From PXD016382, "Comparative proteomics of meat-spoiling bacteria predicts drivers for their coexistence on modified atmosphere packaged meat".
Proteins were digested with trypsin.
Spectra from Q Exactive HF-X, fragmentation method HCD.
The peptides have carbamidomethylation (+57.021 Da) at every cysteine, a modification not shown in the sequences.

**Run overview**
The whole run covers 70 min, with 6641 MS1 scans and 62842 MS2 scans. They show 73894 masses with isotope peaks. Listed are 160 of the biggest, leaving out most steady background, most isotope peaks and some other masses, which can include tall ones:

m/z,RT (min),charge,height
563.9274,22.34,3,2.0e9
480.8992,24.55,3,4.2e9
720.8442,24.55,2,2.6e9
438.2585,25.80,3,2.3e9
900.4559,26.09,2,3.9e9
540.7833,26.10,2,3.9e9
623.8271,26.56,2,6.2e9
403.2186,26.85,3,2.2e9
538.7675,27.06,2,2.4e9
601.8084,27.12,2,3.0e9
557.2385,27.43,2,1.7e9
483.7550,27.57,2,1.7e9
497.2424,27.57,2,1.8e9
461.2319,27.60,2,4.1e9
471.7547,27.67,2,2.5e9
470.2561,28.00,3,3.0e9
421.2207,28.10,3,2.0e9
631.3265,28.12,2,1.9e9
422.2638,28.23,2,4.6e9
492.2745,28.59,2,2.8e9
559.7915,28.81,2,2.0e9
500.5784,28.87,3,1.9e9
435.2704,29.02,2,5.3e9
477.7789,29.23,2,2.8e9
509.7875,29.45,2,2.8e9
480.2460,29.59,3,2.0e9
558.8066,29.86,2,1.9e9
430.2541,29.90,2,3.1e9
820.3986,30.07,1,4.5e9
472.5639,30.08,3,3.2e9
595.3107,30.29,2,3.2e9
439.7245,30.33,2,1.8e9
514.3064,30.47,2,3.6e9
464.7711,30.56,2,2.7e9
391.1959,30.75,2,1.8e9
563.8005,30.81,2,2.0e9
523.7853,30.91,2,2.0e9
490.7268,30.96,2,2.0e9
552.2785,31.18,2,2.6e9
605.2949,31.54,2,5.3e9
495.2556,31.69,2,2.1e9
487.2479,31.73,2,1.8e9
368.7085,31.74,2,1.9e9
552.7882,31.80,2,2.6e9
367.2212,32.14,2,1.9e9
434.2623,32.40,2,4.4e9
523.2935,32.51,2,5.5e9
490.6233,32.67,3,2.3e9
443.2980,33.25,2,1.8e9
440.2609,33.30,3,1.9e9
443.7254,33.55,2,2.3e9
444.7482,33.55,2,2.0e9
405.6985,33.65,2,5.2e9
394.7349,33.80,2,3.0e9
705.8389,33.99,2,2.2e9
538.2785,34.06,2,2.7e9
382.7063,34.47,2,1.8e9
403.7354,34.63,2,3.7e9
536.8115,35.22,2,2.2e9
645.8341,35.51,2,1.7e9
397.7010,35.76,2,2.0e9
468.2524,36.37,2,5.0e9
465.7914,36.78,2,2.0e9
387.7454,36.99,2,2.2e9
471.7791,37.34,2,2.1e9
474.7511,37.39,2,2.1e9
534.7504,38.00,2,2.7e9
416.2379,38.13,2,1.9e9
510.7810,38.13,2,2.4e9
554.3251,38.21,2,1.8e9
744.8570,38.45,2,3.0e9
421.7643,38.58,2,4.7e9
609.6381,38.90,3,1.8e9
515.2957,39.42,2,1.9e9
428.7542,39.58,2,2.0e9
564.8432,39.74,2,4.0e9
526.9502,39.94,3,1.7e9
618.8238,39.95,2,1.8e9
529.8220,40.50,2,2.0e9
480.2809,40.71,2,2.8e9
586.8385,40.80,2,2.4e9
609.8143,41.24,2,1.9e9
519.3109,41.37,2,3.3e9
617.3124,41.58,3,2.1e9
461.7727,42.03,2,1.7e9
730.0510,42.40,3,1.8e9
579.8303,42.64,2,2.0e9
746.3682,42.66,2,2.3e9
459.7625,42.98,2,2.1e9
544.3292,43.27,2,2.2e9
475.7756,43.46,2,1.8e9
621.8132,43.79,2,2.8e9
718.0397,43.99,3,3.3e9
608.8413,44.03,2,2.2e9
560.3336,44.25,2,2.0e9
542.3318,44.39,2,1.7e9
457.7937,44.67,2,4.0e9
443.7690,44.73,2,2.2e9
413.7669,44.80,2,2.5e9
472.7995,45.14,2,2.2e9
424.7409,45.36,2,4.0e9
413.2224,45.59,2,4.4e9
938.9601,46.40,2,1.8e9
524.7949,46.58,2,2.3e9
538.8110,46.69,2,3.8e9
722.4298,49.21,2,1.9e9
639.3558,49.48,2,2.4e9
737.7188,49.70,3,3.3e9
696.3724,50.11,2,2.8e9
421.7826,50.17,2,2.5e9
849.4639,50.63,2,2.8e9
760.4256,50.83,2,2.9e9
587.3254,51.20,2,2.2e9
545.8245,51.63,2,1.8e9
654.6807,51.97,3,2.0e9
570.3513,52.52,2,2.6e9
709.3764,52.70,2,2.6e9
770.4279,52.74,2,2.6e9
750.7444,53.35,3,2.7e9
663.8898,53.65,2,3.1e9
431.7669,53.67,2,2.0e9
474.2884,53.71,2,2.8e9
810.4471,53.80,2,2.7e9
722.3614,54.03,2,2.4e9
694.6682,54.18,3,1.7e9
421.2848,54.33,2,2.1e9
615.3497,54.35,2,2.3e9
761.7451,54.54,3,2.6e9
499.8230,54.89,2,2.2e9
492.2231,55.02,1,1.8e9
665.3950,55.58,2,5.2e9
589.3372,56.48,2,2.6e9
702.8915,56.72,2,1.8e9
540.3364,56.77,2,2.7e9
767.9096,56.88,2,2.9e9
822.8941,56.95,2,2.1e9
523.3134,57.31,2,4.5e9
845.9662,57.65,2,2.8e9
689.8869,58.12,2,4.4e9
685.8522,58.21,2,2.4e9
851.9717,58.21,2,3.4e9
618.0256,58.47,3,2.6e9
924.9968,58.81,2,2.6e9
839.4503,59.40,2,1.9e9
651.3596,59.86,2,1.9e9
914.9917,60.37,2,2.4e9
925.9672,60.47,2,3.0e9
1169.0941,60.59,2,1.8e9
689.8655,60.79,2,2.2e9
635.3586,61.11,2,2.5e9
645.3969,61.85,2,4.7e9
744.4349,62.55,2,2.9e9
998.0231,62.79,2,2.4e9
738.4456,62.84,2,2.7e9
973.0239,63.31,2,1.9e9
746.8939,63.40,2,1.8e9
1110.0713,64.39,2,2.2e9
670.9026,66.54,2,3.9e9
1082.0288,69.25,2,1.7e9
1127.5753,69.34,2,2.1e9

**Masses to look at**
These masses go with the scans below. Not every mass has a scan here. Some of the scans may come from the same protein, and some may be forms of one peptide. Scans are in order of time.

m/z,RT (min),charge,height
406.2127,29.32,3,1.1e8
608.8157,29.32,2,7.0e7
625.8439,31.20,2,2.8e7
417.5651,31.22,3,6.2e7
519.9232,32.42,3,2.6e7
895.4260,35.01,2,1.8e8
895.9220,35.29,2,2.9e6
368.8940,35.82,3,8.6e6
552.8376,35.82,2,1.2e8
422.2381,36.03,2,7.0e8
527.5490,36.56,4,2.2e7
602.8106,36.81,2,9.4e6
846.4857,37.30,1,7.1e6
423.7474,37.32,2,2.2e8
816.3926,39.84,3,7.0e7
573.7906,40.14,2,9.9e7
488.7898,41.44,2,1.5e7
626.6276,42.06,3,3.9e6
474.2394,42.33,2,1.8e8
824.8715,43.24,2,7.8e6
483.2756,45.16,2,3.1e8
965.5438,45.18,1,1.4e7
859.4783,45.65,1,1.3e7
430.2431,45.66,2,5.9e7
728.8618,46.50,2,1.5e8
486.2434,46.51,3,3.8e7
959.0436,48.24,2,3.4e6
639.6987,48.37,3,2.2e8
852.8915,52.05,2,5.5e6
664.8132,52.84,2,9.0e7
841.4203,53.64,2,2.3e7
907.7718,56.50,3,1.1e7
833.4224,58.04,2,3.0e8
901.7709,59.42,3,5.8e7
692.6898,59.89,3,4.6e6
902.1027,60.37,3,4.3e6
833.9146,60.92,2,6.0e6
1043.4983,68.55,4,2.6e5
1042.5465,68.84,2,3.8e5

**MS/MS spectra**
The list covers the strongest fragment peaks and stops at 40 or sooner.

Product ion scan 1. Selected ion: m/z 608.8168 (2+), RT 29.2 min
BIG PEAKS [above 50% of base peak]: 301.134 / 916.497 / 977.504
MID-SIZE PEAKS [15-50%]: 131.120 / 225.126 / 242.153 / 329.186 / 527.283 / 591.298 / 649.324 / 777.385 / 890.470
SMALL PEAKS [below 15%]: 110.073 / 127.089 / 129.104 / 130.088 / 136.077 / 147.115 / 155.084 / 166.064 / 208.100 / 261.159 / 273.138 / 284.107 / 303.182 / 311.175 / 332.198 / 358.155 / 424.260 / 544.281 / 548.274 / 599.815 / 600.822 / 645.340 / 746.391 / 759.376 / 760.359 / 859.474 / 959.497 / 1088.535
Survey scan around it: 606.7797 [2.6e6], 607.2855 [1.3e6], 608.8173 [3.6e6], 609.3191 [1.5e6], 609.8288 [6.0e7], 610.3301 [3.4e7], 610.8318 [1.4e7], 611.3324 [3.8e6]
Fragment annotation: 303.182 is y2 +QR; 645.340 is y5 +NVE; 746.391 is y6 +T; 859.474 is y7 +L; 916.497 is y8 +G; 527.283 is y9^2+ +H; 301.134 is b2 +YH; 358.155 is b3 +G; 273.138 is a2; 599.815 is prec-H2O^2+; 311.175 is int LTN-H2O; 329.186 is int LTN; 110.073 is imm(H); 136.077 is imm(Y)
ID: YHGLTNVEQR
Confidence: near certain, 99%

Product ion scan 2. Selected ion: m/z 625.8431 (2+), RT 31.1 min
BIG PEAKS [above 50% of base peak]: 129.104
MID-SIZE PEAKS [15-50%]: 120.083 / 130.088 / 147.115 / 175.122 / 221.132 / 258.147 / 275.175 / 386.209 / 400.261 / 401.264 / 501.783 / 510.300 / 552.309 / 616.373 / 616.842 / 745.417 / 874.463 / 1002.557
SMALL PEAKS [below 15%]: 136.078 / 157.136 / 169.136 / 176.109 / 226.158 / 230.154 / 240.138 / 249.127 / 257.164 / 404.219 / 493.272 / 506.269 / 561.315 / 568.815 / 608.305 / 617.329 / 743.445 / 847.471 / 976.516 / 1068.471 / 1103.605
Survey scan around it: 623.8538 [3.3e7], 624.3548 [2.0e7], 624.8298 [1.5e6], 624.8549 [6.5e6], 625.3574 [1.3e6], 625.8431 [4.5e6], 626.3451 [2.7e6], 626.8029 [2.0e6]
Fragment annotation: 147.115 is y1 +K; 275.175 is y2 +Q; 404.219 is y3 +E; 616.373 is y5 +LV; 745.417 is y6 +E; 874.463 is y7 +E; 1002.557 is y8 +K; 501.783 is y8^2+; 1103.605 is y9 +T; 552.309 is y9^2+; 249.127 is b2 +FT; 506.269 is b4 +KE; 847.471 is b7 +ELV; 976.516 is b8 +E; 129.104 is y1-H2O; 130.088 is y1-NH3; 257.164 is y2-H2O; 258.147 is y2-NH3; 386.209 is y3-H2O; 493.272 is y8-NH3^2+; 221.132 is a2; 616.842 is prec-H2O^2+; 617.329 is prec-NH3^2+; 230.154 is int TK; 120.083 is imm(F)
ID: FTKEELVEQK
Confidence: near certain, 99%

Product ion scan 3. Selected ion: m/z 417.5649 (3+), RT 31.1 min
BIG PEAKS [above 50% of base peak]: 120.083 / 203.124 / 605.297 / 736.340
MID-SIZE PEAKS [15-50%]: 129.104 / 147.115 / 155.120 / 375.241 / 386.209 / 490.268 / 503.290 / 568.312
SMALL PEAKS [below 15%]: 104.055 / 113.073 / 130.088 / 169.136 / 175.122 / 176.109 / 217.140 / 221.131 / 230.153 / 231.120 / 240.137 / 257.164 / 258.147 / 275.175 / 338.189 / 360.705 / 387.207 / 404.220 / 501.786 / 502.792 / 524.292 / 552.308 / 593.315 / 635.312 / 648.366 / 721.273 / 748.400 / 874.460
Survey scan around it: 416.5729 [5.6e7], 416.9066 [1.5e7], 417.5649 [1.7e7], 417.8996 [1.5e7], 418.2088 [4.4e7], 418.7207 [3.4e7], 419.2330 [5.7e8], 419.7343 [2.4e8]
Same neutral mass as scan 2, at another charge and at about the same time. The peaks in common include scan 2's y1, y2, y3, y7, y8^2+ and y9^2+.
Fragment annotation: 147.115 is y1 +K; 275.175 is y2 +Q; 404.220 is y3 +E; 503.290 is y4 +V; 874.460 is y7 +EEL; 501.786 is y8^2+ +K; 552.308 is y9^2+ +T; 635.312 is b5; 748.400 is b6 +L; 129.104 is y1-H2O; 130.088 is y1-NH3; 257.164 is y2-H2O; 258.147 is y2-NH3; 386.209 is y3-H2O; 221.131 is a2; 120.083 is imm(F)
ID: FTKEELVEQK
Confidence: near certain, 99%
Further peaks fit a co-eluting peptide: VMDDLSR [z=2] - 175.122 is y1; 231.120 is b2; 375.241 is y3; 490.268 is y4; 605.297 is y5; 736.340 is y6

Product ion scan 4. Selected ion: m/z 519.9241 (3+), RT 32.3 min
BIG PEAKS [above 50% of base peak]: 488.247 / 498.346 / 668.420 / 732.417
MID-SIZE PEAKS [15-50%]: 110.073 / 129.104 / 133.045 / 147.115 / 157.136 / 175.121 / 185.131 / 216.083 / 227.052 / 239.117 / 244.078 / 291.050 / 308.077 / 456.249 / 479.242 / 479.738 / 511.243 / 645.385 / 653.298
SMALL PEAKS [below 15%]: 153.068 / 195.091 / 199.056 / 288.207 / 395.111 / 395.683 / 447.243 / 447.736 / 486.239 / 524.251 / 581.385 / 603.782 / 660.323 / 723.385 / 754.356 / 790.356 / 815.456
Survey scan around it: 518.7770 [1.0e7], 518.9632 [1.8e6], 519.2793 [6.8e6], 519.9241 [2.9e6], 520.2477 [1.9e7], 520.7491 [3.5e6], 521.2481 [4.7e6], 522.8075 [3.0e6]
Fragment annotation: 175.121 is y1 +R; 524.251 is y4 +AYD; 653.298 is y5 +E; 790.356 is y6 +H; 395.683 is y6^2+; 603.782 is y10^2+; 660.323 is y11^2+ +L; 486.239 is y12^3+ +H; 239.117 is b2 +TH; 110.073 is imm(H)
ID: THLSSELHEAYDR
Confidence: near certain, 99%
Further peaks fit a co-eluting peptide: CM[Oxidation]SM[Oxidation]PLIR [z=2] - 288.207 is y2; 308.077 is b2; 395.111 is b3; 498.346 is y4; 645.385 is y5; 732.417 is y6

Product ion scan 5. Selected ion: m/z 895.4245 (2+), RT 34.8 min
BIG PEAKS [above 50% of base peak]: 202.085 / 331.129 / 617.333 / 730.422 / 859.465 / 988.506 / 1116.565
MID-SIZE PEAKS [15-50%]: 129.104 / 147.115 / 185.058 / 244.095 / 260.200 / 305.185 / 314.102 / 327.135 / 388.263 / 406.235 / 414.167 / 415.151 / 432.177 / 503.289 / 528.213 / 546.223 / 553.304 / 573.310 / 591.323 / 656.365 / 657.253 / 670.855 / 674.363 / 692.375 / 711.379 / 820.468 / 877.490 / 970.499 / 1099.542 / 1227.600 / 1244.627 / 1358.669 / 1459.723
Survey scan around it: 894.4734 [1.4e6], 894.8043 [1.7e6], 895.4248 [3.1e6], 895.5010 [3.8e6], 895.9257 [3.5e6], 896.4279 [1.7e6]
Fragment annotation: 147.115 is y1 +K; 260.200 is y2 +L; 388.263 is y3 +Q; 503.289 is y4 +D; 617.333 is y5 +N; 730.422 is y6 +L; 859.465 is y7 +E; 988.506 is y8 +E; 1116.565 is y9 +Q; 1244.627 is y10 +Q; 1358.669 is y11 +N; 1459.723 is y12 +T; 202.085 is b2 +SN; 331.129 is b3 +E; 432.177 is b4 +T; 546.223 is b5 +N; 129.104 is y1-H2O; 970.499 is y8-H2O; 1099.542 is y9-NH3; 1227.600 is y10-NH3; 185.058 is b2-NH3; 314.102 is b3-NH3; 414.167 is b4-H2O; 415.151 is b4-NH3; 528.213 is b5-H2O; 657.253 is b6-NH3; 244.095 is int NE
ID: SNETNQQEELNDQLK
Confidence: near certain, 99%

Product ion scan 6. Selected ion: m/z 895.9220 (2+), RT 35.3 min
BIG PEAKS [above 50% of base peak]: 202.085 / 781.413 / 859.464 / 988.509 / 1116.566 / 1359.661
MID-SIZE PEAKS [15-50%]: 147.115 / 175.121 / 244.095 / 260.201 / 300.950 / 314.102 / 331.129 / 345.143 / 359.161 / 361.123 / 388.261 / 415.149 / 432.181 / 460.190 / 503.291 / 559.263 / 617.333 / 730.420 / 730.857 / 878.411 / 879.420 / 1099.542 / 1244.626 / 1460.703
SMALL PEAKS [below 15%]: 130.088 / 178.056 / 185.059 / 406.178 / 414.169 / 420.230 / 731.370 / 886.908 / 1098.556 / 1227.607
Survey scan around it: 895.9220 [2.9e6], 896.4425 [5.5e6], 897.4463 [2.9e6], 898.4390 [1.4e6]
Against scan 5, the neutral mass is about 1.00 Da heavier. Recurring here: that scan's y3, y4, y5, y6, y7, y8, y9 and y10. Moved by the same mass: scan 5's y11 to 1359.661, y12 to 1460.703.
Fragment annotation: 147.115 is y1 +K; 260.201 is y2 +L; 388.261 is y3 +Q; 503.291 is y4 +D; 617.333 is y5 +N; 730.420 is y6 +L; 859.464 is y7 +E; 988.509 is y8 +E; 1116.566 is y9 +Q; 1244.626 is y10 +Q; 1359.661 is y11 +N[Deamidated]; 1460.703 is y12 +T; 730.857 is y12^2+; 202.085 is b2 +SN; 331.129 is b3 +E; 432.181 is b4 +T; 130.088 is y1-NH3; 1098.556 is y9-H2O; 1099.542 is y9-NH3; 1227.607 is y10-NH3; 185.059 is b2-NH3; 314.102 is b3-NH3; 414.169 is b4-H2O; 415.149 is b4-NH3; 886.908 is prec-H2O^2+; 244.095 is int NE; 345.143 is int NET
ID: SNETN[Deamidated]QQEELNDQLK
Confidence: near certain, 99%

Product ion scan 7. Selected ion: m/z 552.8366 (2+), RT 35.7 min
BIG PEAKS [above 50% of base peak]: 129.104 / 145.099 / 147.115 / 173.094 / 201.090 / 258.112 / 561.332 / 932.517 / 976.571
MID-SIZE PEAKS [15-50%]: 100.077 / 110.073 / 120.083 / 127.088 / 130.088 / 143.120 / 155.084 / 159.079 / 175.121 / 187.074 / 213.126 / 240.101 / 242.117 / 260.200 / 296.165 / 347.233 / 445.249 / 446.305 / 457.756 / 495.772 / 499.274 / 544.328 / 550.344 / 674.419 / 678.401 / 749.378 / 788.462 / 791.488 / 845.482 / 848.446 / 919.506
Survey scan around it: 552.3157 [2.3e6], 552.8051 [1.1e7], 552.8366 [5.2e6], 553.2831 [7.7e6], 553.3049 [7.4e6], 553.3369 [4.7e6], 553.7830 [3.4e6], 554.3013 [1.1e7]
Fragment annotation: 175.121 is y1 +R; 550.344 is y4 +IYV; 678.401 is y5 +Q; 791.488 is y6 +I; 976.571 is y8 +GQ; 544.328 is prec-NH3^2+
ID: KGQIQIYVR
Confidence: very likely, 90%
Further peaks fit a co-eluting peptide: ATSGNIDVTVK [z=2] - 147.115 is y1; 173.094 is b2; 347.233 is y3; 446.305 is y4; 561.332 is y5; 674.419 is y6; 788.462 is y7; 845.482 is y8; 932.517 is y9

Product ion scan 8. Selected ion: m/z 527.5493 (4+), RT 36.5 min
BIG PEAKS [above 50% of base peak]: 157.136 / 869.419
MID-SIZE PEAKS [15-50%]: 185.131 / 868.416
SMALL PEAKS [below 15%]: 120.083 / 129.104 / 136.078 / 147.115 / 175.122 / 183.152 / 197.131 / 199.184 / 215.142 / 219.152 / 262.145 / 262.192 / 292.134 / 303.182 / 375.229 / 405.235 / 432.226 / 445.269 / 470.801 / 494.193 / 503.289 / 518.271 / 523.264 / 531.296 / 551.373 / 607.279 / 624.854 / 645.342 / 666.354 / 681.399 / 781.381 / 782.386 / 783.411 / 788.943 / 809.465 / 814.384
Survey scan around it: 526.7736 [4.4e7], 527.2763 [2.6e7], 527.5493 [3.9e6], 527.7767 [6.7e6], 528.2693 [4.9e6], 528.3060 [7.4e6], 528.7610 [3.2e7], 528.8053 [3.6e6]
Fragment annotation: 175.122 is y1 +R; 303.182 is y2 +Q; 432.226 is y3 +E; 531.296 is y4 +V; 645.342 is y5 +N; 185.131 is b2 +AL; 551.373 is b5 +RPL; 624.854 is b11^2+; 681.399 is b12^2+ +L; 788.943 is b14^2+ +TN; 157.136 is a2; 197.131 is int LT-H2O; 215.142 is int LT; 136.078 is imm(Y)
ID: ALRPLPDKYHGLTNVEQR
Confidence: near certain, 99%

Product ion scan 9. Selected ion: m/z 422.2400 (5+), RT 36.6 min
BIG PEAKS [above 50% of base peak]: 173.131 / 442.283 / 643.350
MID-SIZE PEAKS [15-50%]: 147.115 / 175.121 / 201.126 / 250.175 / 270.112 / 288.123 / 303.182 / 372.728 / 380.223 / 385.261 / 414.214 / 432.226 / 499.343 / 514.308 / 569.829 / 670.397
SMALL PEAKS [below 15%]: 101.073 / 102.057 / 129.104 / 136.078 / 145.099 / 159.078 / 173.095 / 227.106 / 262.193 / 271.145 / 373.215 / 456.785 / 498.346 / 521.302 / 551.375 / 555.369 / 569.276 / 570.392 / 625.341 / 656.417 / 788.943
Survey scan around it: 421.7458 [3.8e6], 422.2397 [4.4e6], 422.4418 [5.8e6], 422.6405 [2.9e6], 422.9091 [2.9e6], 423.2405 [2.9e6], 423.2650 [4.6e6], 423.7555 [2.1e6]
Same neutral mass as scan 8, at another charge and at about the same time. The peaks in common include scan 8's b5, b14^2+, y1, y2 and y3.
Fragment annotation: 175.121 is y1 +R; 303.182 is y2 +Q; 432.226 is y3 +E; 551.375 is b5; 788.943 is b14^2+; 414.214 is y3-H2O; 101.073 is imm(Q); 102.057 is imm(E); 136.078 is imm(Y)
ID: ALRPLPDKYHGLTNVEQR
Confidence: very likely, 90%

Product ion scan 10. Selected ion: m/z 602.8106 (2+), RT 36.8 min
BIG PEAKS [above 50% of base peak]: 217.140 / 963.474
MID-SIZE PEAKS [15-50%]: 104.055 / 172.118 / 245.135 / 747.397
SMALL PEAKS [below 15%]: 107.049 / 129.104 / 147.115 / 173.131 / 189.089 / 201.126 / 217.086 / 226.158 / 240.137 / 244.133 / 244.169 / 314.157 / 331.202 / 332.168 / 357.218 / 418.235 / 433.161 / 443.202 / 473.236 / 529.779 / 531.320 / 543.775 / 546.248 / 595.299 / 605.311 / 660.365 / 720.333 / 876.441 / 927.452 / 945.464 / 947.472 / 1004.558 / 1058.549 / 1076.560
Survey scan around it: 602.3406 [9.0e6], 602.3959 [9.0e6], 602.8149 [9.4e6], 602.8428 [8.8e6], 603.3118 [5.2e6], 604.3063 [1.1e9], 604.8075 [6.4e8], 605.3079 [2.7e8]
Fragment annotation: 605.311 is y5; 720.333 is y6 +D; 947.472 is y8 +NI; 240.137 is b2-H2O
ID: EKNIDPFGER
Confidence: very likely, 90%

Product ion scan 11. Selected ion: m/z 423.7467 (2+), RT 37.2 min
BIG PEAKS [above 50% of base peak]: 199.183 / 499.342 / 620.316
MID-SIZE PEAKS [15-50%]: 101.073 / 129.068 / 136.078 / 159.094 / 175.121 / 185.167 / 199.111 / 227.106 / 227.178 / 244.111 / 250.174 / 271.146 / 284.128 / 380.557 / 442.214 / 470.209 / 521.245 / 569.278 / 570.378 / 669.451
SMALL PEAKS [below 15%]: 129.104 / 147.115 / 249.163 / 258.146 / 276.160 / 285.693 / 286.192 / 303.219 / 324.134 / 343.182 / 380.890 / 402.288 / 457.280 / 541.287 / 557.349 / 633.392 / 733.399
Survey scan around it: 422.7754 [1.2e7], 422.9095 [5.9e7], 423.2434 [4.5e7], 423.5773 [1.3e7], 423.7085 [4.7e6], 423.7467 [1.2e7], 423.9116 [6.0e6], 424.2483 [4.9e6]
Fragment annotation: 147.115 is y1 +K; 276.160 is y2 +E; 521.245 is y5 +GGM; 620.316 is y6 +V; 733.399 is y7 +I; 227.178 is b2 +LI; 129.104 is y1-H2O; 258.146 is y2-H2O; 199.183 is a2
ID: LIVGGMEK
Confidence: near certain, 99%
Further peaks fit a co-eluting peptide: GAPEGWVAPVKR [z=3] - 129.068 is b2; 175.121 is y1; 303.219 is y2; 402.288 is y3; 499.342 is y4; 570.378 is y5; 669.451 is y6

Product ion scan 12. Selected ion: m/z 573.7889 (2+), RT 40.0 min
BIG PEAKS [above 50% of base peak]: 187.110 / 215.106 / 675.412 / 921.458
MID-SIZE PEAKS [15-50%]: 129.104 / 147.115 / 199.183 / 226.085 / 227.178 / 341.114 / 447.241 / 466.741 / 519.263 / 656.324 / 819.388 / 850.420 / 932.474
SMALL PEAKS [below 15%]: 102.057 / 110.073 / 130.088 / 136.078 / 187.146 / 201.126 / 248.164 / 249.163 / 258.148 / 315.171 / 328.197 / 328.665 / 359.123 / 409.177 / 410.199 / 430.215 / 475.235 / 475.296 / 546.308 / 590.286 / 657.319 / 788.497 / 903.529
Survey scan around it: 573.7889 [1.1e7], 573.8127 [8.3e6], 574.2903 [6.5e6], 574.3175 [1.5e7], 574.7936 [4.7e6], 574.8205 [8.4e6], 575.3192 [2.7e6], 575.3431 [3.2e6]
Fragment annotation: 147.115 is y1 +K; 519.263 is y4 +GWE; 656.324 is y5 +H; 328.665 is y5^2+; 819.388 is y6 +Y; 410.199 is y6^2+; 932.474 is y7 +L; 466.741 is y7^2+; 215.106 is b2 +DV; 129.104 is y1-H2O; 130.088 is y1-NH3; 258.148 is y2-H2O; 187.110 is a2; 102.057 is imm(E); 110.073 is imm(H); 136.078 is imm(Y)
ID: DVLYHGWEK
Confidence: near certain, 99%
Further peaks fit a co-eluting peptide: ENDITVNITK [z=2] - 248.164 is y2; 359.123 is b3; 475.296 is y4; 675.412 is y6; 788.497 is y7; 903.529 is y8

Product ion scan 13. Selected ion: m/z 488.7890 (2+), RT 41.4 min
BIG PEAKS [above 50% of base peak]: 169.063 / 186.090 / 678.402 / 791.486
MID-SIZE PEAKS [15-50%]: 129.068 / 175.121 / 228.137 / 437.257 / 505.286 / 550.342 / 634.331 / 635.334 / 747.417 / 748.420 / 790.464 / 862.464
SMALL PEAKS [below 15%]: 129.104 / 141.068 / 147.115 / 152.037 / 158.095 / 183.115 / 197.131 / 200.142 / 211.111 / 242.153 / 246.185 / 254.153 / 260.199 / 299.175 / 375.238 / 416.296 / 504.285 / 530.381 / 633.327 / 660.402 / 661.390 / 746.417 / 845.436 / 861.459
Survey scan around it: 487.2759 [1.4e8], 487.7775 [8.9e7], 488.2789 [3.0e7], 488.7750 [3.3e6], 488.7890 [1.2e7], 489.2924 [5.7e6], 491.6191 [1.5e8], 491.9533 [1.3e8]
Compared with scan 7, this peptide measures about 128.10 Da lighter. Recurring here: scan 7's y1, y4, y5 and y6.
Fragment annotation: 175.121 is y1 +R; 437.257 is y3 +YV; 550.342 is y4 +I; 678.402 is y5 +Q; 791.486 is y6 +I; 186.090 is b2 +GQ; 299.175 is b3 +I; 169.063 is b2-NH3; 158.095 is a2; 242.153 is int QI; 504.285 is int QIYV
ID: GQIQIYVR
Confidence: near certain, 99%

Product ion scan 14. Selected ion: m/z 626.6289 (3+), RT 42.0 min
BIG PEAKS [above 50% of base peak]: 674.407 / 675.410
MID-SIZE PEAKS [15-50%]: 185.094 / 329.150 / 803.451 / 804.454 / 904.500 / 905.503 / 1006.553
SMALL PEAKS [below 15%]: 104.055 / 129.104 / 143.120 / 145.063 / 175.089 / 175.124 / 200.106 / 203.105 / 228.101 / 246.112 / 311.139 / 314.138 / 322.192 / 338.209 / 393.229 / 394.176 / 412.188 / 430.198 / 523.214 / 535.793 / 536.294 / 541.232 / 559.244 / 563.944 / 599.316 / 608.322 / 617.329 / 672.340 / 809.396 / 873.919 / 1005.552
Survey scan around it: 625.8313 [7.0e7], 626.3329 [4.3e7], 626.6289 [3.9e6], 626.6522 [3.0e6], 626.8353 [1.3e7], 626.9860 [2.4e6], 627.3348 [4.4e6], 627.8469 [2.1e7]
Fragment annotation: 809.396 is y13^2+; 873.919 is y14^2+ +E; 104.055 is imm(M)
ID: MEDAERDVLYHGWEK
Confidence: toss-up, 60%

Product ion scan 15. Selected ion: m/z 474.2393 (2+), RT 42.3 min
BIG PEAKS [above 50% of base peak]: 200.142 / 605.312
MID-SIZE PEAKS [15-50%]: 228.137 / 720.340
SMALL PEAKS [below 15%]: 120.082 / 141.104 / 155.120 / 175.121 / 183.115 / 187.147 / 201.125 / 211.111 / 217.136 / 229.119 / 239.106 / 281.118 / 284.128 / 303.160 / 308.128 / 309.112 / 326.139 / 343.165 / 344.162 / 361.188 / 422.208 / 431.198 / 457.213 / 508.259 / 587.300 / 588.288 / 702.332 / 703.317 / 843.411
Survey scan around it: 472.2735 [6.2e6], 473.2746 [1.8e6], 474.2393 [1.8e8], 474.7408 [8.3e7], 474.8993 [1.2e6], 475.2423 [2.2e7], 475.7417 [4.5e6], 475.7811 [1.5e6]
Fragment annotation: 175.121 is y1 +R; 361.188 is y3 +GE; 508.259 is y4 +F; 605.312 is y5 +P; 303.160 is y5^2+; 720.340 is y6 +D; 228.137 is b2 +NI; 343.165 is b3 +D; 344.162 is y3-NH3; 587.300 is y5-H2O; 588.288 is y5-NH3; 702.332 is y6-H2O; 703.317 is y6-NH3; 211.111 is b2-NH3; 326.139 is b3-NH3; 422.208 is b4-H2O; 200.142 is a2; 431.198 is int PFGE; 120.082 is imm(F)
ID: NIDPFGER
Confidence: near certain, 99%

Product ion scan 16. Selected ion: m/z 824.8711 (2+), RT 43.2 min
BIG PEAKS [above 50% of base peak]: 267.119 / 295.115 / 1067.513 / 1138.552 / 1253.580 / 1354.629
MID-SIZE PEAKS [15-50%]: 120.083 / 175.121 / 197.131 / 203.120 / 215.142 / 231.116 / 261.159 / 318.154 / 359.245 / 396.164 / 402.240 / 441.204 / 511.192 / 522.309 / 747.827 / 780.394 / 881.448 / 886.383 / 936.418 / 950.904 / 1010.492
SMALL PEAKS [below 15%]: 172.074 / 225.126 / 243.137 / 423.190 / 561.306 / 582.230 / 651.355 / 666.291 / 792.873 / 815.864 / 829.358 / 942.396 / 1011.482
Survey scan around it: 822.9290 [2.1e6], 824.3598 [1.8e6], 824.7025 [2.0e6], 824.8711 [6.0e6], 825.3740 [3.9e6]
Fragment annotation: 175.121 is y1 +R; 359.245 is y3 +AL; 522.309 is y4 +Y; 651.355 is y5 +E; 780.394 is y6 +E; 881.448 is y7 +T; 1010.492 is y8 +E; 1067.513 is y9 +G; 1138.552 is y10 +A; 1253.580 is y11 +D; 1354.629 is y12 +T; 295.115 is b2 +M[Oxidation]F; 396.164 is b3 +T; 511.192 is b4 +D; 582.230 is b5 +A; 231.116 is b2-CH4SO; 267.119 is a2; 792.873 is prec-CH4SO^2+; 815.864 is prec-H2O^2+; 120.083 is imm(F)
ID: M[Oxidation]FTDAGETEEYALR
Confidence: near certain, 99%

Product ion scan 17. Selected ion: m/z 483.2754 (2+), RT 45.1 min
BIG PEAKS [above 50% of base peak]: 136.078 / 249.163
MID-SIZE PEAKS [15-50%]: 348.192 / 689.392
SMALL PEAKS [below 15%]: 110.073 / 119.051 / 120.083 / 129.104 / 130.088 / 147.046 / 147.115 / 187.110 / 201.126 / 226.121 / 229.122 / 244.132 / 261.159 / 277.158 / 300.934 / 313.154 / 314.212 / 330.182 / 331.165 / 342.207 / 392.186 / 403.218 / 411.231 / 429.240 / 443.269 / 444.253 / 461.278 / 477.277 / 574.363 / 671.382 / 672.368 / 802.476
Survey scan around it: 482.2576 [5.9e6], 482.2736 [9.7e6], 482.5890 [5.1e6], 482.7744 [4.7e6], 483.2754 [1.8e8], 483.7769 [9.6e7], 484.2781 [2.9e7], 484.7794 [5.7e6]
Fragment annotation: 147.115 is y1 +K; 261.159 is y2 +N; 348.192 is y3 +S; 461.278 is y4 +I; 574.363 is y5 +L; 689.392 is y6 +D; 802.476 is y7 +L; 277.158 is b2 +YL; 392.186 is b3 +D; 129.104 is y1-H2O; 130.088 is y1-NH3; 244.132 is y2-NH3; 330.182 is y3-H2O; 331.165 is y3-NH3; 443.269 is y4-H2O; 444.253 is y4-NH3; 671.382 is y6-H2O; 672.368 is y6-NH3; 249.163 is a2; 201.126 is int IS; 229.122 is int LD; 314.212 is int LIS; 342.207 is int LDL; 429.240 is int DLIS; 136.078 is imm(Y)
ID: YLDLISNK
Confidence: near certain, 99%

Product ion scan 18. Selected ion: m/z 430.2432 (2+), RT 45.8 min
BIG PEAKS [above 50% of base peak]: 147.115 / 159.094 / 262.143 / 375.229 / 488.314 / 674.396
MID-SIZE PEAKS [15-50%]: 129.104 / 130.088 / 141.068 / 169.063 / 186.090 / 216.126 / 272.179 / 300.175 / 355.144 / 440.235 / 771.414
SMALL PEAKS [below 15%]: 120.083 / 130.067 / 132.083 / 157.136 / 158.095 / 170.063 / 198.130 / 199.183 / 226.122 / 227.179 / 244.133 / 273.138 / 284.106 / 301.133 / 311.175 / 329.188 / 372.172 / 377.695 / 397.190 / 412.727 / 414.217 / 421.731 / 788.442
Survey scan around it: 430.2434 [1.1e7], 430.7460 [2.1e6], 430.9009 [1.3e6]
Fragment annotation: 147.115 is y1 +K; 262.143 is y2 +D; 375.229 is y3 +L; 488.314 is y4 +L; 674.396 is y5 +W; 788.442 is y6 +N; 186.090 is b2 +AN; 372.172 is b3 +W; 129.104 is y1-H2O; 130.088 is y1-NH3; 244.133 is y2-H2O; 329.188 is y5-NH3^2+; 771.414 is y6-NH3; 169.063 is b2-NH3; 355.144 is b3-NH3; 158.095 is a2; 421.731 is prec-NH3^2+; 199.183 is int LL-CO; 227.179 is int LL; 272.179 is int WL-CO; 273.138 is int NW-CO; 300.175 is int WL; 301.133 is int NW; 414.217 is int NWL; 159.094 is imm(W)
ID: ANWLLDK
Confidence: near certain, 99%

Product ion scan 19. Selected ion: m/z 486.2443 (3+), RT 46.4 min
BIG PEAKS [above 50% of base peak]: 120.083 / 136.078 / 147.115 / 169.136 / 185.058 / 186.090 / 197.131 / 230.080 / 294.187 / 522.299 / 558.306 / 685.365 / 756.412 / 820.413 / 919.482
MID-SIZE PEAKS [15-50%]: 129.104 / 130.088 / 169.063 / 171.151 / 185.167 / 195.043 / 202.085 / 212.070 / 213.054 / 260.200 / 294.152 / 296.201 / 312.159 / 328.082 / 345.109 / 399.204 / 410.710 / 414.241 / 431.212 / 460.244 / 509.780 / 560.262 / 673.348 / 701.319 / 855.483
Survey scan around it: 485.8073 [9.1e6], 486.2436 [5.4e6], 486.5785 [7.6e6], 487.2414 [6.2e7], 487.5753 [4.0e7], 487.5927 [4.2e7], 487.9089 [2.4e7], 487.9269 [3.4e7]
Fragment annotation: 147.115 is y1 +K; 294.187 is y2 +F; 522.299 is y4 +DI; 685.365 is y5 +Y; 414.241 is b4; 701.319 is b7 +GDD; 129.104 is y1-H2O; 130.088 is y1-NH3; 120.083 is imm(F); 136.078 is imm(Y)
ID: KDAVGDDAYDIFK
Confidence: near certain, 99%
Further peaks fit a co-eluting peptide: DNDPVVFLEHM[Oxidation]K [z=3] - 230.080 is b2; 294.152 is y2; 345.109 is b3; 431.212 is y3; 673.348 is y5; 820.413 is y6; 919.482 is y7

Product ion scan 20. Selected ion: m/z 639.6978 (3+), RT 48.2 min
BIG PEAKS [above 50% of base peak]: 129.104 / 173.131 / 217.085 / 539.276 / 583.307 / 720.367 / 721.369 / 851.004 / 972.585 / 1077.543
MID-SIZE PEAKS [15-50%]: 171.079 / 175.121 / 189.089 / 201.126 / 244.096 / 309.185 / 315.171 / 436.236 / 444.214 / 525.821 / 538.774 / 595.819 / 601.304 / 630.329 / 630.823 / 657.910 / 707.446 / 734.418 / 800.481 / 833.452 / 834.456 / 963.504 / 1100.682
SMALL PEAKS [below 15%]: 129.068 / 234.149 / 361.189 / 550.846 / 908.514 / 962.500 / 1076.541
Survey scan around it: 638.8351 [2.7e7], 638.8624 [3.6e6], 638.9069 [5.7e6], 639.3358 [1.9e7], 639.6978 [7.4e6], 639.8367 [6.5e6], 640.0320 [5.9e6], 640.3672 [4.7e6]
Fragment annotation: 234.149 is y2 +SK; 972.585 is y9; 1100.682 is y10 +K; 550.846 is y10^2+; 657.910 is y12^2+ +TI; 707.446 is y13^2+ +V; 800.481 is y15^2+ +GE; 851.004 is y16^2+ +T; 908.514 is y17^2+ +D; 217.085 is b2 +TD; 129.104 is y1-H2O; 189.089 is a2
ID: TDTGEVTIKPTSLVQLSK
Confidence: very likely, 90%
Further peaks fit a co-eluting peptide: SLNELHFFNR [z=2] - 175.121 is y1; 201.126 is b2; 315.171 is b3; 436.236 is y3; 444.214 is b4; 583.307 is y4; 720.367 is y5; 833.452 is y6; 962.500 is y7; 1076.541 is y8

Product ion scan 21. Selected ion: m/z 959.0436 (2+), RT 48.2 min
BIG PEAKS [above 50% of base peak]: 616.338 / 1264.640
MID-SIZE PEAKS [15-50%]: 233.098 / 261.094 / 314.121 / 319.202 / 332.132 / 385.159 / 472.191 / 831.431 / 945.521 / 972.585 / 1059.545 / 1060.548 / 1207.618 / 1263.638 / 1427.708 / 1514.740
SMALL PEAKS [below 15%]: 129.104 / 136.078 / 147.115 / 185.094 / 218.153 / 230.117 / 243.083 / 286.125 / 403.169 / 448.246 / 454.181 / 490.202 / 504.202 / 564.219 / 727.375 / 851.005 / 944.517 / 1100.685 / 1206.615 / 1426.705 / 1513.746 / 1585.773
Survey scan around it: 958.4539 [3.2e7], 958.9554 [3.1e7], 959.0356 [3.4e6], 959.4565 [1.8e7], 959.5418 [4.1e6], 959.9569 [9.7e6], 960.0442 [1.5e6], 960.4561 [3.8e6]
Same neutral mass as scan 20, at another charge and at about the same time. Shared peaks include that scan's y9, y10 and y16^2+.
Fragment annotation: 147.115 is y1 +K; 972.585 is y9; 1100.685 is y10 +K; 851.005 is y16^2+; 504.202 is b5; 129.104 is y1-H2O
ID: TDTGEVTIKPTSLVQLSK
Confidence: very likely, 90%
Further peaks fit a co-eluting peptide: EMAASYGFDISQPAETAK [z=2] - 218.153 is y2; 261.094 is b2; 319.202 is y3; 332.132 is b3; 403.169 is b4; 448.246 is y4; 490.202 is b5; 616.338 is y6; 831.431 is y8; 944.517 is y9; 1059.545 is y10; 1206.615 is y11; 1263.638 is y12; 1426.705 is y13; 1513.746 is y14

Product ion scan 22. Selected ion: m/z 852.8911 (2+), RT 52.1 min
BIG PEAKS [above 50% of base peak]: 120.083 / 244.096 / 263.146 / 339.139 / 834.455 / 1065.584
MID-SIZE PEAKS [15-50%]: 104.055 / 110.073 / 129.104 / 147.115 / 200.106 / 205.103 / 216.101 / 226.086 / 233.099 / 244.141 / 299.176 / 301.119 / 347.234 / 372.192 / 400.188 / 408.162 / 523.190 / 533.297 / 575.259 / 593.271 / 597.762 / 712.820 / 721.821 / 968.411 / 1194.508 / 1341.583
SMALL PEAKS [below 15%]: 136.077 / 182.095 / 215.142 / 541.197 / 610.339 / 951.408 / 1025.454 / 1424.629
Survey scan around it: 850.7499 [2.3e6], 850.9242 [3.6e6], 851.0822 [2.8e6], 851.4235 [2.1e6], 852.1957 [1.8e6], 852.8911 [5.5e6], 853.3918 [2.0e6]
Fragment annotation: 263.146 is y2 +ML; 244.096 is b2 +NE; 301.119 is b3 +G; 400.188 is b4 +V; 968.411 is b9; 1194.508 is b11 +PE; 597.762 is b11^2+; 1341.583 is b12 +F; 721.821 is b13^2+ +T; 226.086 is b2-H2O; 1424.629 is b13-H2O; 712.820 is b13-H2O^2+; 216.101 is a2; 372.192 is a4; 205.103 is int TM-CO; 233.099 is int TM; 104.055 is imm(M); 110.073 is imm(H); 120.083 is imm(F)
ID: NEGVDTTHNPEFTML
Confidence: near certain, 99%

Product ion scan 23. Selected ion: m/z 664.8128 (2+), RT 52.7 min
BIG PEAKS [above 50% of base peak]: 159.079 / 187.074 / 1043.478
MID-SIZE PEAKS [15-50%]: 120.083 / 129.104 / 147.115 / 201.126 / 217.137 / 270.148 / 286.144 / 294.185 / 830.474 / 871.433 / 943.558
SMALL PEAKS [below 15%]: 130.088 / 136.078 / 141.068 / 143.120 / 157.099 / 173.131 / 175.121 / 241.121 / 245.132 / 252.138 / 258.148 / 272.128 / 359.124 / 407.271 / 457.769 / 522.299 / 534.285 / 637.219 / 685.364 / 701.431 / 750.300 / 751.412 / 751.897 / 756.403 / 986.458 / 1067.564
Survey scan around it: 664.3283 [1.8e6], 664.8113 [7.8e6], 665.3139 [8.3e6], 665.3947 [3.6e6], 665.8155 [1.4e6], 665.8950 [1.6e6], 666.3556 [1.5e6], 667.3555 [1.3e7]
Compared with scan 19, the neutral mass is about 128.10 Da lighter. The peaks in common include that scan's y1, y2, y4 and y5. Shifted by that mass: that scan's b4 to 286.144 (b3 here).
Fragment annotation: 147.115 is y1 +K; 294.185 is y2 +F; 407.271 is y3 +I; 522.299 is y4 +D; 685.364 is y5 +Y; 756.403 is y6 +A; 871.433 is y7 +D; 986.458 is y8 +D; 1043.478 is y9 +G; 187.074 is b2 +DA; 286.144 is b3 +V; 129.104 is y1-H2O; 130.088 is y1-NH3; 159.079 is a2; 258.148 is a3; 157.099 is int VG; 272.128 is int VGD; 359.124 is int GDDA; 120.083 is imm(F); 136.078 is imm(Y)
ID: DAVGDDAYDIFK
Confidence: near certain, 99%

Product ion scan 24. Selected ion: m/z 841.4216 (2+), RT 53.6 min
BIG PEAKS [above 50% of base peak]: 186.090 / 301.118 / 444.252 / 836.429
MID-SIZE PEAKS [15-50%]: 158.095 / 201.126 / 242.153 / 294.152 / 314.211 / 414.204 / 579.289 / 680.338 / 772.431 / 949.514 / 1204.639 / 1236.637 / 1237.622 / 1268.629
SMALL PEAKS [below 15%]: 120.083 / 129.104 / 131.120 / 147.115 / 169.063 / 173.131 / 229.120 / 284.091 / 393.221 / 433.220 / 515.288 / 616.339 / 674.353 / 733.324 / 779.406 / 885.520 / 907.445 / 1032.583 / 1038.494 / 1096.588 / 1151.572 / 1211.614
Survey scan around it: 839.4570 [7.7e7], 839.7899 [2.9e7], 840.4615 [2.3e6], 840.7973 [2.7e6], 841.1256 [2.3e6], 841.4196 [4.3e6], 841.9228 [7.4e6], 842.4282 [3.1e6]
Fragment annotation: 147.115 is y1 +K; 294.152 is y2 +M[Oxidation]; 393.221 is y3 +V; 579.289 is y5 +GE; 680.338 is y6 +T; 779.406 is y7 +V; 836.429 is y8 +G; 949.514 is y9 +I; 1096.588 is y10 +F; 1211.614 is y11 +D; 1268.629 is y12 +G; 186.090 is b2 +NA; 301.118 is b3 +D; 414.204 is b4 +L; 733.324 is b7 +GDF; 129.104 is y1-H2O; 515.288 is y5-CH4SO; 616.339 is y6-CH4SO; 772.431 is y8-CH4SO; 885.520 is y9-CH4SO; 1032.583 is y10-CH4SO; 1204.639 is y12-CH4SO; 169.063 is b2-NH3; 284.091 is b3-NH3; 158.095 is a2; 173.131 is int VT-CO; 201.126 is int VT; 229.120 is int DL; 120.083 is imm(F)
ID: NADLGDFIGVTGEVM[Oxidation]K
Confidence: near certain, 99%

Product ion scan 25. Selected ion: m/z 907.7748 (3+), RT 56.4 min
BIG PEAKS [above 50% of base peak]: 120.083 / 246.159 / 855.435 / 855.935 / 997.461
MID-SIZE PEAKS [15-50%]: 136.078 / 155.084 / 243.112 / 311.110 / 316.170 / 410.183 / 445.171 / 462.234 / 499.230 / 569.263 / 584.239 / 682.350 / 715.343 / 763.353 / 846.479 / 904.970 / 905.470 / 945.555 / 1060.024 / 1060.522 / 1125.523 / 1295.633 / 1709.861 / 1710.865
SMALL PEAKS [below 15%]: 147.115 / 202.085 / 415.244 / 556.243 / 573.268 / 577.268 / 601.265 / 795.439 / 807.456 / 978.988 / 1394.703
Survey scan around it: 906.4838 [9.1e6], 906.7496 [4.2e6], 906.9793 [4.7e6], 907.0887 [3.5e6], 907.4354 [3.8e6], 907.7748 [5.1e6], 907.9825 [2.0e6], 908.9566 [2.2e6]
Fragment annotation: 246.159 is y2 +AR; 462.234 is y4 +TD; 577.268 is y5 +D; 763.353 is y6 +W; 997.461 is y8 +PH; 499.230 is y8^2+; 1125.523 is y10 +GA; 1295.633 is y12 +GL; 1394.703 is y13 +V; 1709.861 is y16 +PAF; 855.435 is y16^2+; 904.970 is y17^2+ +V; 1060.024 is y19^2+ +YM[Oxidation]; 243.112 is b3 +AGN; 445.171 is b5 +SD; 601.265 is b7 +GV; 978.988 is b20^2+; 584.239 is b7-NH3; 573.268 is a7; 202.085 is int NS; 311.110 is int YM[Oxidation]; 316.170 is int PAF; 410.183 is int VYM[Oxidation]; 120.083 is imm(F); 136.078 is imm(Y); 855.935 is y16^2+ isotope; 905.470 is y17^2+ isotope; 1060.522 is y19^2+ isotope; 1710.865 is y16 isotope
ID: AGNSDGVYM[Oxidation]VPAFVGLGAPHWDTDAR via the M+2 peak
Confidence: very likely, 90%

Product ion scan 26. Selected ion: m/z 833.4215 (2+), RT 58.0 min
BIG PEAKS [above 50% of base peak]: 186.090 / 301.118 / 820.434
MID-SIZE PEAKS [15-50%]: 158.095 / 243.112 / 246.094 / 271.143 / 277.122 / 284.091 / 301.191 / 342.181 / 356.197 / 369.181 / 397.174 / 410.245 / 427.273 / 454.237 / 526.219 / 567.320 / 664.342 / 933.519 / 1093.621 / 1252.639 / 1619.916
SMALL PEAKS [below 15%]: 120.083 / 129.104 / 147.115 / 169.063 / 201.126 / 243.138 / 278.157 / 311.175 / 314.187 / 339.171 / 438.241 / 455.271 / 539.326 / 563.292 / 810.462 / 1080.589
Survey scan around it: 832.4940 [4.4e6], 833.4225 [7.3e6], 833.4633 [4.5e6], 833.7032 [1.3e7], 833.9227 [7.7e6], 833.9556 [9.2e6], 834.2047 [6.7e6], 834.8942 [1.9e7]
Compared with scan 24, this peptide measures about 16.00 Da lighter. Shared peaks include that scan's b2, b3 and y1. Moved by the same mass: that scan's y2 to 278.157, y5 to 563.292, y6 to 664.342, y8 to 820.434, y9 to 933.519.
Fragment annotation: 147.115 is y1 +K; 278.157 is y2 +M; 563.292 is y5 +GEV; 664.342 is y6 +T; 820.434 is y8 +GV; 933.519 is y9 +I; 1080.589 is y10 +F; 1252.639 is y12 +GD; 186.090 is b2 +NA; 301.118 is b3 +D; 129.104 is y1-H2O; 169.063 is b2-NH3; 284.091 is b3-NH3; 397.174 is b4-NH3; 158.095 is a2; 201.126 is int VT; 120.083 is imm(F)
ID: NADLGDFIGVTGEVMK
Confidence: near certain, 99%

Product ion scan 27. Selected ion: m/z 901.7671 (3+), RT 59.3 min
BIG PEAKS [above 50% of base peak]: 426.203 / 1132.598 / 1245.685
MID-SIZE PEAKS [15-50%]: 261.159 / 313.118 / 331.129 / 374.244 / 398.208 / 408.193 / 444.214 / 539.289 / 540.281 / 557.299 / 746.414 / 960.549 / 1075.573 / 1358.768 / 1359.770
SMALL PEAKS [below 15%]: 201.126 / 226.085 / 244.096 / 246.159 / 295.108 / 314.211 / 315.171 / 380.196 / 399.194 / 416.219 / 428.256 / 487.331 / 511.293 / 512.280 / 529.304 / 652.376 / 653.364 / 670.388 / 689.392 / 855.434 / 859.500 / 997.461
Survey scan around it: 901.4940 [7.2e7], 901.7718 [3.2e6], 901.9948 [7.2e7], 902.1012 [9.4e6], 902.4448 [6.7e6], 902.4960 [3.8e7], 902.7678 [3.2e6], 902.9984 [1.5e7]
Fragment annotation: 246.159 is y2 +AR; 997.461 is y8; 855.434 is y16^2+; 444.214 is y4-H2O; 226.085 is b3-NH3; 313.118 is b4-NH3
ID: AGNSDGVYMVPAFVGLGAPHWDTDAR
Confidence: toss-up, 40%

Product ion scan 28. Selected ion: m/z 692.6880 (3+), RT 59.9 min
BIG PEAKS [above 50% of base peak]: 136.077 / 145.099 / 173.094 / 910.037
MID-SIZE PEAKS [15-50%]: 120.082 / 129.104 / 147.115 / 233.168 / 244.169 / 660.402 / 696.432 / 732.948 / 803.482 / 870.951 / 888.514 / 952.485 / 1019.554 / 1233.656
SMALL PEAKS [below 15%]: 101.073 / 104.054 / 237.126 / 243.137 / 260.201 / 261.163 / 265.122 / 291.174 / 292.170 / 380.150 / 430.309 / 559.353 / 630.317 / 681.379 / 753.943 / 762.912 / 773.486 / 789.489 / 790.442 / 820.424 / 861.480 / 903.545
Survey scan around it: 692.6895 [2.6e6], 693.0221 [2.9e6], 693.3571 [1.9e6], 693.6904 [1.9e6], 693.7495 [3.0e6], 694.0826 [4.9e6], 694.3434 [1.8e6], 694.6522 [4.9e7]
Fragment annotation: 147.115 is y1 +K; 260.201 is y2 +I; 430.309 is y4 +GL; 559.353 is y5 +E; 660.402 is y6 +T; 773.486 is y7 +L; 888.514 is y8 +D; 1019.554 is y9 +M; 1233.656 is y11 +DV; 681.379 is y12^2+ +K; 762.912 is y13^2+ +Y; 820.424 is y14^2+ +D; 870.951 is y15^2+ +T; 952.485 is y16^2+ +Y; 173.094 is b2 +TA; 129.104 is y1-H2O; 145.099 is a2; 237.126 is int YT-CO; 265.122 is int YT; 292.170 is int YK; 380.150 is int YTD; 104.054 is imm(M); 136.077 is imm(Y)
ID: TAYTDYKDVMDLTEGLIK
Confidence: near certain, 99%

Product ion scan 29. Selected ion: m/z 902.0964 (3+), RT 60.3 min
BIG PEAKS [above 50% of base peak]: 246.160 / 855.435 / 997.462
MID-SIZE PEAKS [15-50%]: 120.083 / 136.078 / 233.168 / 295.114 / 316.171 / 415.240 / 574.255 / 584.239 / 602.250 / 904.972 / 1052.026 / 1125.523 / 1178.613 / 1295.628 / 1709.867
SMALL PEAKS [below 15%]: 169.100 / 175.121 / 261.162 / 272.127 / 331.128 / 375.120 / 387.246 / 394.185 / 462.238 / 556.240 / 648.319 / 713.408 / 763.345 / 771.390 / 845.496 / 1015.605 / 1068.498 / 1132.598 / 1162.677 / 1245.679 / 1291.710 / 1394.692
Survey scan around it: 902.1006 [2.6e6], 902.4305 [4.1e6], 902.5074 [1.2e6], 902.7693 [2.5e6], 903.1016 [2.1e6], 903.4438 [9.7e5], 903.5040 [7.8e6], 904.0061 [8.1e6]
Fragment annotation: 175.121 is y1 +R; 246.160 is y2 +A; 462.238 is y4 +TD; 763.345 is y6 +WD; 997.462 is y8 +PH; 1068.498 is y9 +A; 1125.523 is y10 +G; 1295.628 is y12 +GL; 648.319 is y12^2+; 1394.692 is y13 +V; 771.390 is y14^2+ +F; 1709.867 is y16 +PA; 855.435 is y16^2+; 904.972 is y17^2+ +V; 1052.026 is y19^2+ +YM; 331.128 is b4; 602.250 is b7 +DGV; 584.239 is b7-H2O; 574.255 is a7; 169.100 is int PA; 272.127 is int DGV; 295.114 is int YM; 316.171 is int PAF; 375.120 is int GN[Deamidated]SD; 394.185 is int VYM; 415.240 is int VPAF; 120.083 is imm(F); 136.078 is imm(Y)
ID: AGN[Deamidated]SDGVYMVPAFVGLGAPHWDTDAR
Confidence: very likely, 90%

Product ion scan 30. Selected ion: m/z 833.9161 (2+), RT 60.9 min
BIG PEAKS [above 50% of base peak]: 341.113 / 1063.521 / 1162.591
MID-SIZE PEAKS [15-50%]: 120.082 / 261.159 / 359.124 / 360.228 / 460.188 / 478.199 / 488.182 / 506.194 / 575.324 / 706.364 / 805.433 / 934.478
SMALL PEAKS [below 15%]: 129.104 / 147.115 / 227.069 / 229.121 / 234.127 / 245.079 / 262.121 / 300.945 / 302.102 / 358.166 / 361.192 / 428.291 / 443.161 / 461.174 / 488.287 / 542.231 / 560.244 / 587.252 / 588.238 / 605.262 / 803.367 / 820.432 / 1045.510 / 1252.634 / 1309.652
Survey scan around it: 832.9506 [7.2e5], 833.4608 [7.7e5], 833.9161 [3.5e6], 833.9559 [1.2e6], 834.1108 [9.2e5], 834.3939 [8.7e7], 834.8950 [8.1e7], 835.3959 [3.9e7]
Fragment annotation: none made
ID: no peptide assigned

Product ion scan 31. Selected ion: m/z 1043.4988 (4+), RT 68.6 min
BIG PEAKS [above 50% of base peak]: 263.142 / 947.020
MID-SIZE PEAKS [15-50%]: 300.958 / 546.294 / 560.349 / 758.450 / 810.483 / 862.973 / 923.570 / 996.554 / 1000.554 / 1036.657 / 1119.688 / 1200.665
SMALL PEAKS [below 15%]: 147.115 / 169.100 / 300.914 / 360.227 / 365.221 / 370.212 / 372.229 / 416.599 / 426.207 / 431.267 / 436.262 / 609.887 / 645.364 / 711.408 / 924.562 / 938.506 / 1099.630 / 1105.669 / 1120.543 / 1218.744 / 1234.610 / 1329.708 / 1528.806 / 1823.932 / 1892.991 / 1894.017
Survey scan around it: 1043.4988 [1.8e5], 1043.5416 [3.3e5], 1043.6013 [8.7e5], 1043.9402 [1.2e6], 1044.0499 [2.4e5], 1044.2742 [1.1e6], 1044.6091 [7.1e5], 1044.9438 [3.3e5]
Fragment annotation: 147.115 is y1 +K
ID: NEGVDTTHNPEFTMLEVYTAYTDYKDVM[Oxidation]DLTEGLIK via the M+2 peak
Confidence: long shot, 15%
Other candidates: NEGVDTTHN[Deamidated]PEFTM[Oxidation]LEVYTAYTDYKDVMDLTEGLIK via the M+1 peak (long shot, 10%); N[Deamidated]EGVDTTHNPEFTM[Oxidation]LEVYTAYTDYKDVMDLTEGLIK via the M+1 peak (long shot, 10%); NEGVDTTHNPEFTM[Oxidation]LEVYTAYTDYKDVMDLTEGLIK via the M+2 peak (long shot, 10%)

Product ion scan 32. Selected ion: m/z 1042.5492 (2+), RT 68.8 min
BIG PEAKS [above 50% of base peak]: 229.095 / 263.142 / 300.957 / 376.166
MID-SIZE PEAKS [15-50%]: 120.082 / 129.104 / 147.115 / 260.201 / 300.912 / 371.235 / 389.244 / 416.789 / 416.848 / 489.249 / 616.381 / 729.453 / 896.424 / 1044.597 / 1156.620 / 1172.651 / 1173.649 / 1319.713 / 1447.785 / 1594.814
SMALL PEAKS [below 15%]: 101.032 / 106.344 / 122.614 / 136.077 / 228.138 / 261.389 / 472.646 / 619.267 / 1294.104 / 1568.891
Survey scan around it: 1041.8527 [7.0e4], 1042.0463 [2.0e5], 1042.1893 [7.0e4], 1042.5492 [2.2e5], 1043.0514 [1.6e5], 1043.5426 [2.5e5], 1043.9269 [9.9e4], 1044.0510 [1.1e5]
Fragment annotation: 147.115 is y1 +K; 260.201 is y2 +I; 389.244 is y3 +E; 616.381 is y5 +NI; 729.453 is y6 +L; 1044.597 is y9 +SDI; 1172.651 is y10 +Q; 1319.713 is y11 +F; 1447.785 is y12 +Q; 1594.814 is y13 +M[Oxidation]; 229.095 is b2 +NN; 376.166 is b3 +F; 489.249 is b4 +L; 129.104 is y1-H2O; 371.235 is y3-H2O; 619.267 is b5-NH3; 228.138 is int LN; 120.082 is imm(F); 1173.649 is y10 isotope
ID: NNFLM[Oxidation]QFQSDILNIEIK via the M+1 peak
Confidence: near certain, 99%

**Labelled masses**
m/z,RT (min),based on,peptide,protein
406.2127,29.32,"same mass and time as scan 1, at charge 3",YHGLTNVEQR,lysS
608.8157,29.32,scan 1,YHGLTNVEQR,lysS
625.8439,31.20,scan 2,FTKEELVEQK,lysS
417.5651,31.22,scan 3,FTKEELVEQK,lysS
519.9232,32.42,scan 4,THLSSELHEAYDR,lysS
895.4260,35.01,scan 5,SNETNQQEELNDQLK,lysS
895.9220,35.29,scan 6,SNETN[Deamidated]QQEELNDQLK,lysS
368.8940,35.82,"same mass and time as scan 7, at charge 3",KGQIQIYVR,lysS
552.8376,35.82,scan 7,KGQIQIYVR,lysS
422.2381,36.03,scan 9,ALRPLPDKYHGLTNVEQR,lysS
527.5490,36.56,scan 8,ALRPLPDKYHGLTNVEQR,lysS
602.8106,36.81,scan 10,EKNIDPFGER,lysS
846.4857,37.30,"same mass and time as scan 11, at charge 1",LIVGGMEK,lysS
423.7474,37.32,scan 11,LIVGGMEK,lysS
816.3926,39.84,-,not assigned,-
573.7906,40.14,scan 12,DVLYHGWEK,glpK
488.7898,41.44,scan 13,GQIQIYVR,lysS
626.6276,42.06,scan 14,MEDAERDVLYHGWEK (uncertain),"glpK, if the peptide is right"
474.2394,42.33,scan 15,NIDPFGER,lysS
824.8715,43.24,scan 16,M[Oxidation]FTDAGETEEYALR,glpK
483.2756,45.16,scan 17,YLDLISNK,lysS
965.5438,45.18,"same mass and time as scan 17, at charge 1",YLDLISNK,lysS
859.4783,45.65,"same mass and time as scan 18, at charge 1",ANWLLDK,glpK
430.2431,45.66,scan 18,ANWLLDK,glpK
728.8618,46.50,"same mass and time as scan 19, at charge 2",KDAVGDDAYDIFK,lysS
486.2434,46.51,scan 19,KDAVGDDAYDIFK,lysS
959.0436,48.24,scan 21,TDTGEVTIKPTSLVQLSK,lysS
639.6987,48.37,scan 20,TDTGEVTIKPTSLVQLSK,lysS
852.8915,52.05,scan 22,NEGVDTTHNPEFTML,lysS
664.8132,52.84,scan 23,DAVGDDAYDIFK,lysS
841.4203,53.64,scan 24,NADLGDFIGVTGEVM[Oxidation]K,lysS
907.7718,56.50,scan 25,AGNSDGVYM[Oxidation]VPAFVGLGAPHWDTDAR via the M+2 peak,glpK
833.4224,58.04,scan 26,NADLGDFIGVTGEVMK,lysS
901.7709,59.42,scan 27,AGNSDGVYMVPAFVGLGAPHWDTDAR (only a guess),"glpK, if the peptide is right"
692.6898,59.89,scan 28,TAYTDYKDVMDLTEGLIK,lysS
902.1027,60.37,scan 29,AGN[Deamidated]SDGVYMVPAFVGLGAPHWDTDAR,glpK
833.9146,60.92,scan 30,not assigned,-
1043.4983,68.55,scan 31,NEGVDTTHNPEFTMLEVYTAYTDYKDVM[Oxidation]DLTEGLIK via the M+2 peak (only a guess),"lysS, if the peptide is right"
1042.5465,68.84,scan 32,NNFLM[Oxidation]QFQSDILNIEIK via the M+1 peak,glpK

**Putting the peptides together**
- Scans 1, 2, 3, 4, 5, 6, 7, 8, 9, 10, 11, 13, 15, 17, 19, 20, 21, 22, 23, 24, 26 and 28: 17 peptides of Lysine--tRNA ligase (lysS, A0AAW9K339). These scans cover residues 2-16, 27-36, 40-62, 89-162, 167-174, 243-250, 260-274 and 278-295 of its 499 residues. Scan 31 may belong here too.
- Scans 12, 16, 18, 25, 29 and 32: 5 peptides of Glycerol kinase (glpK, A0AAW9JWM7). These scans cover residues 322-361, 415-431, 462-468 and 480-488 of its 498 residues. Scans 14 and 27 may belong here too.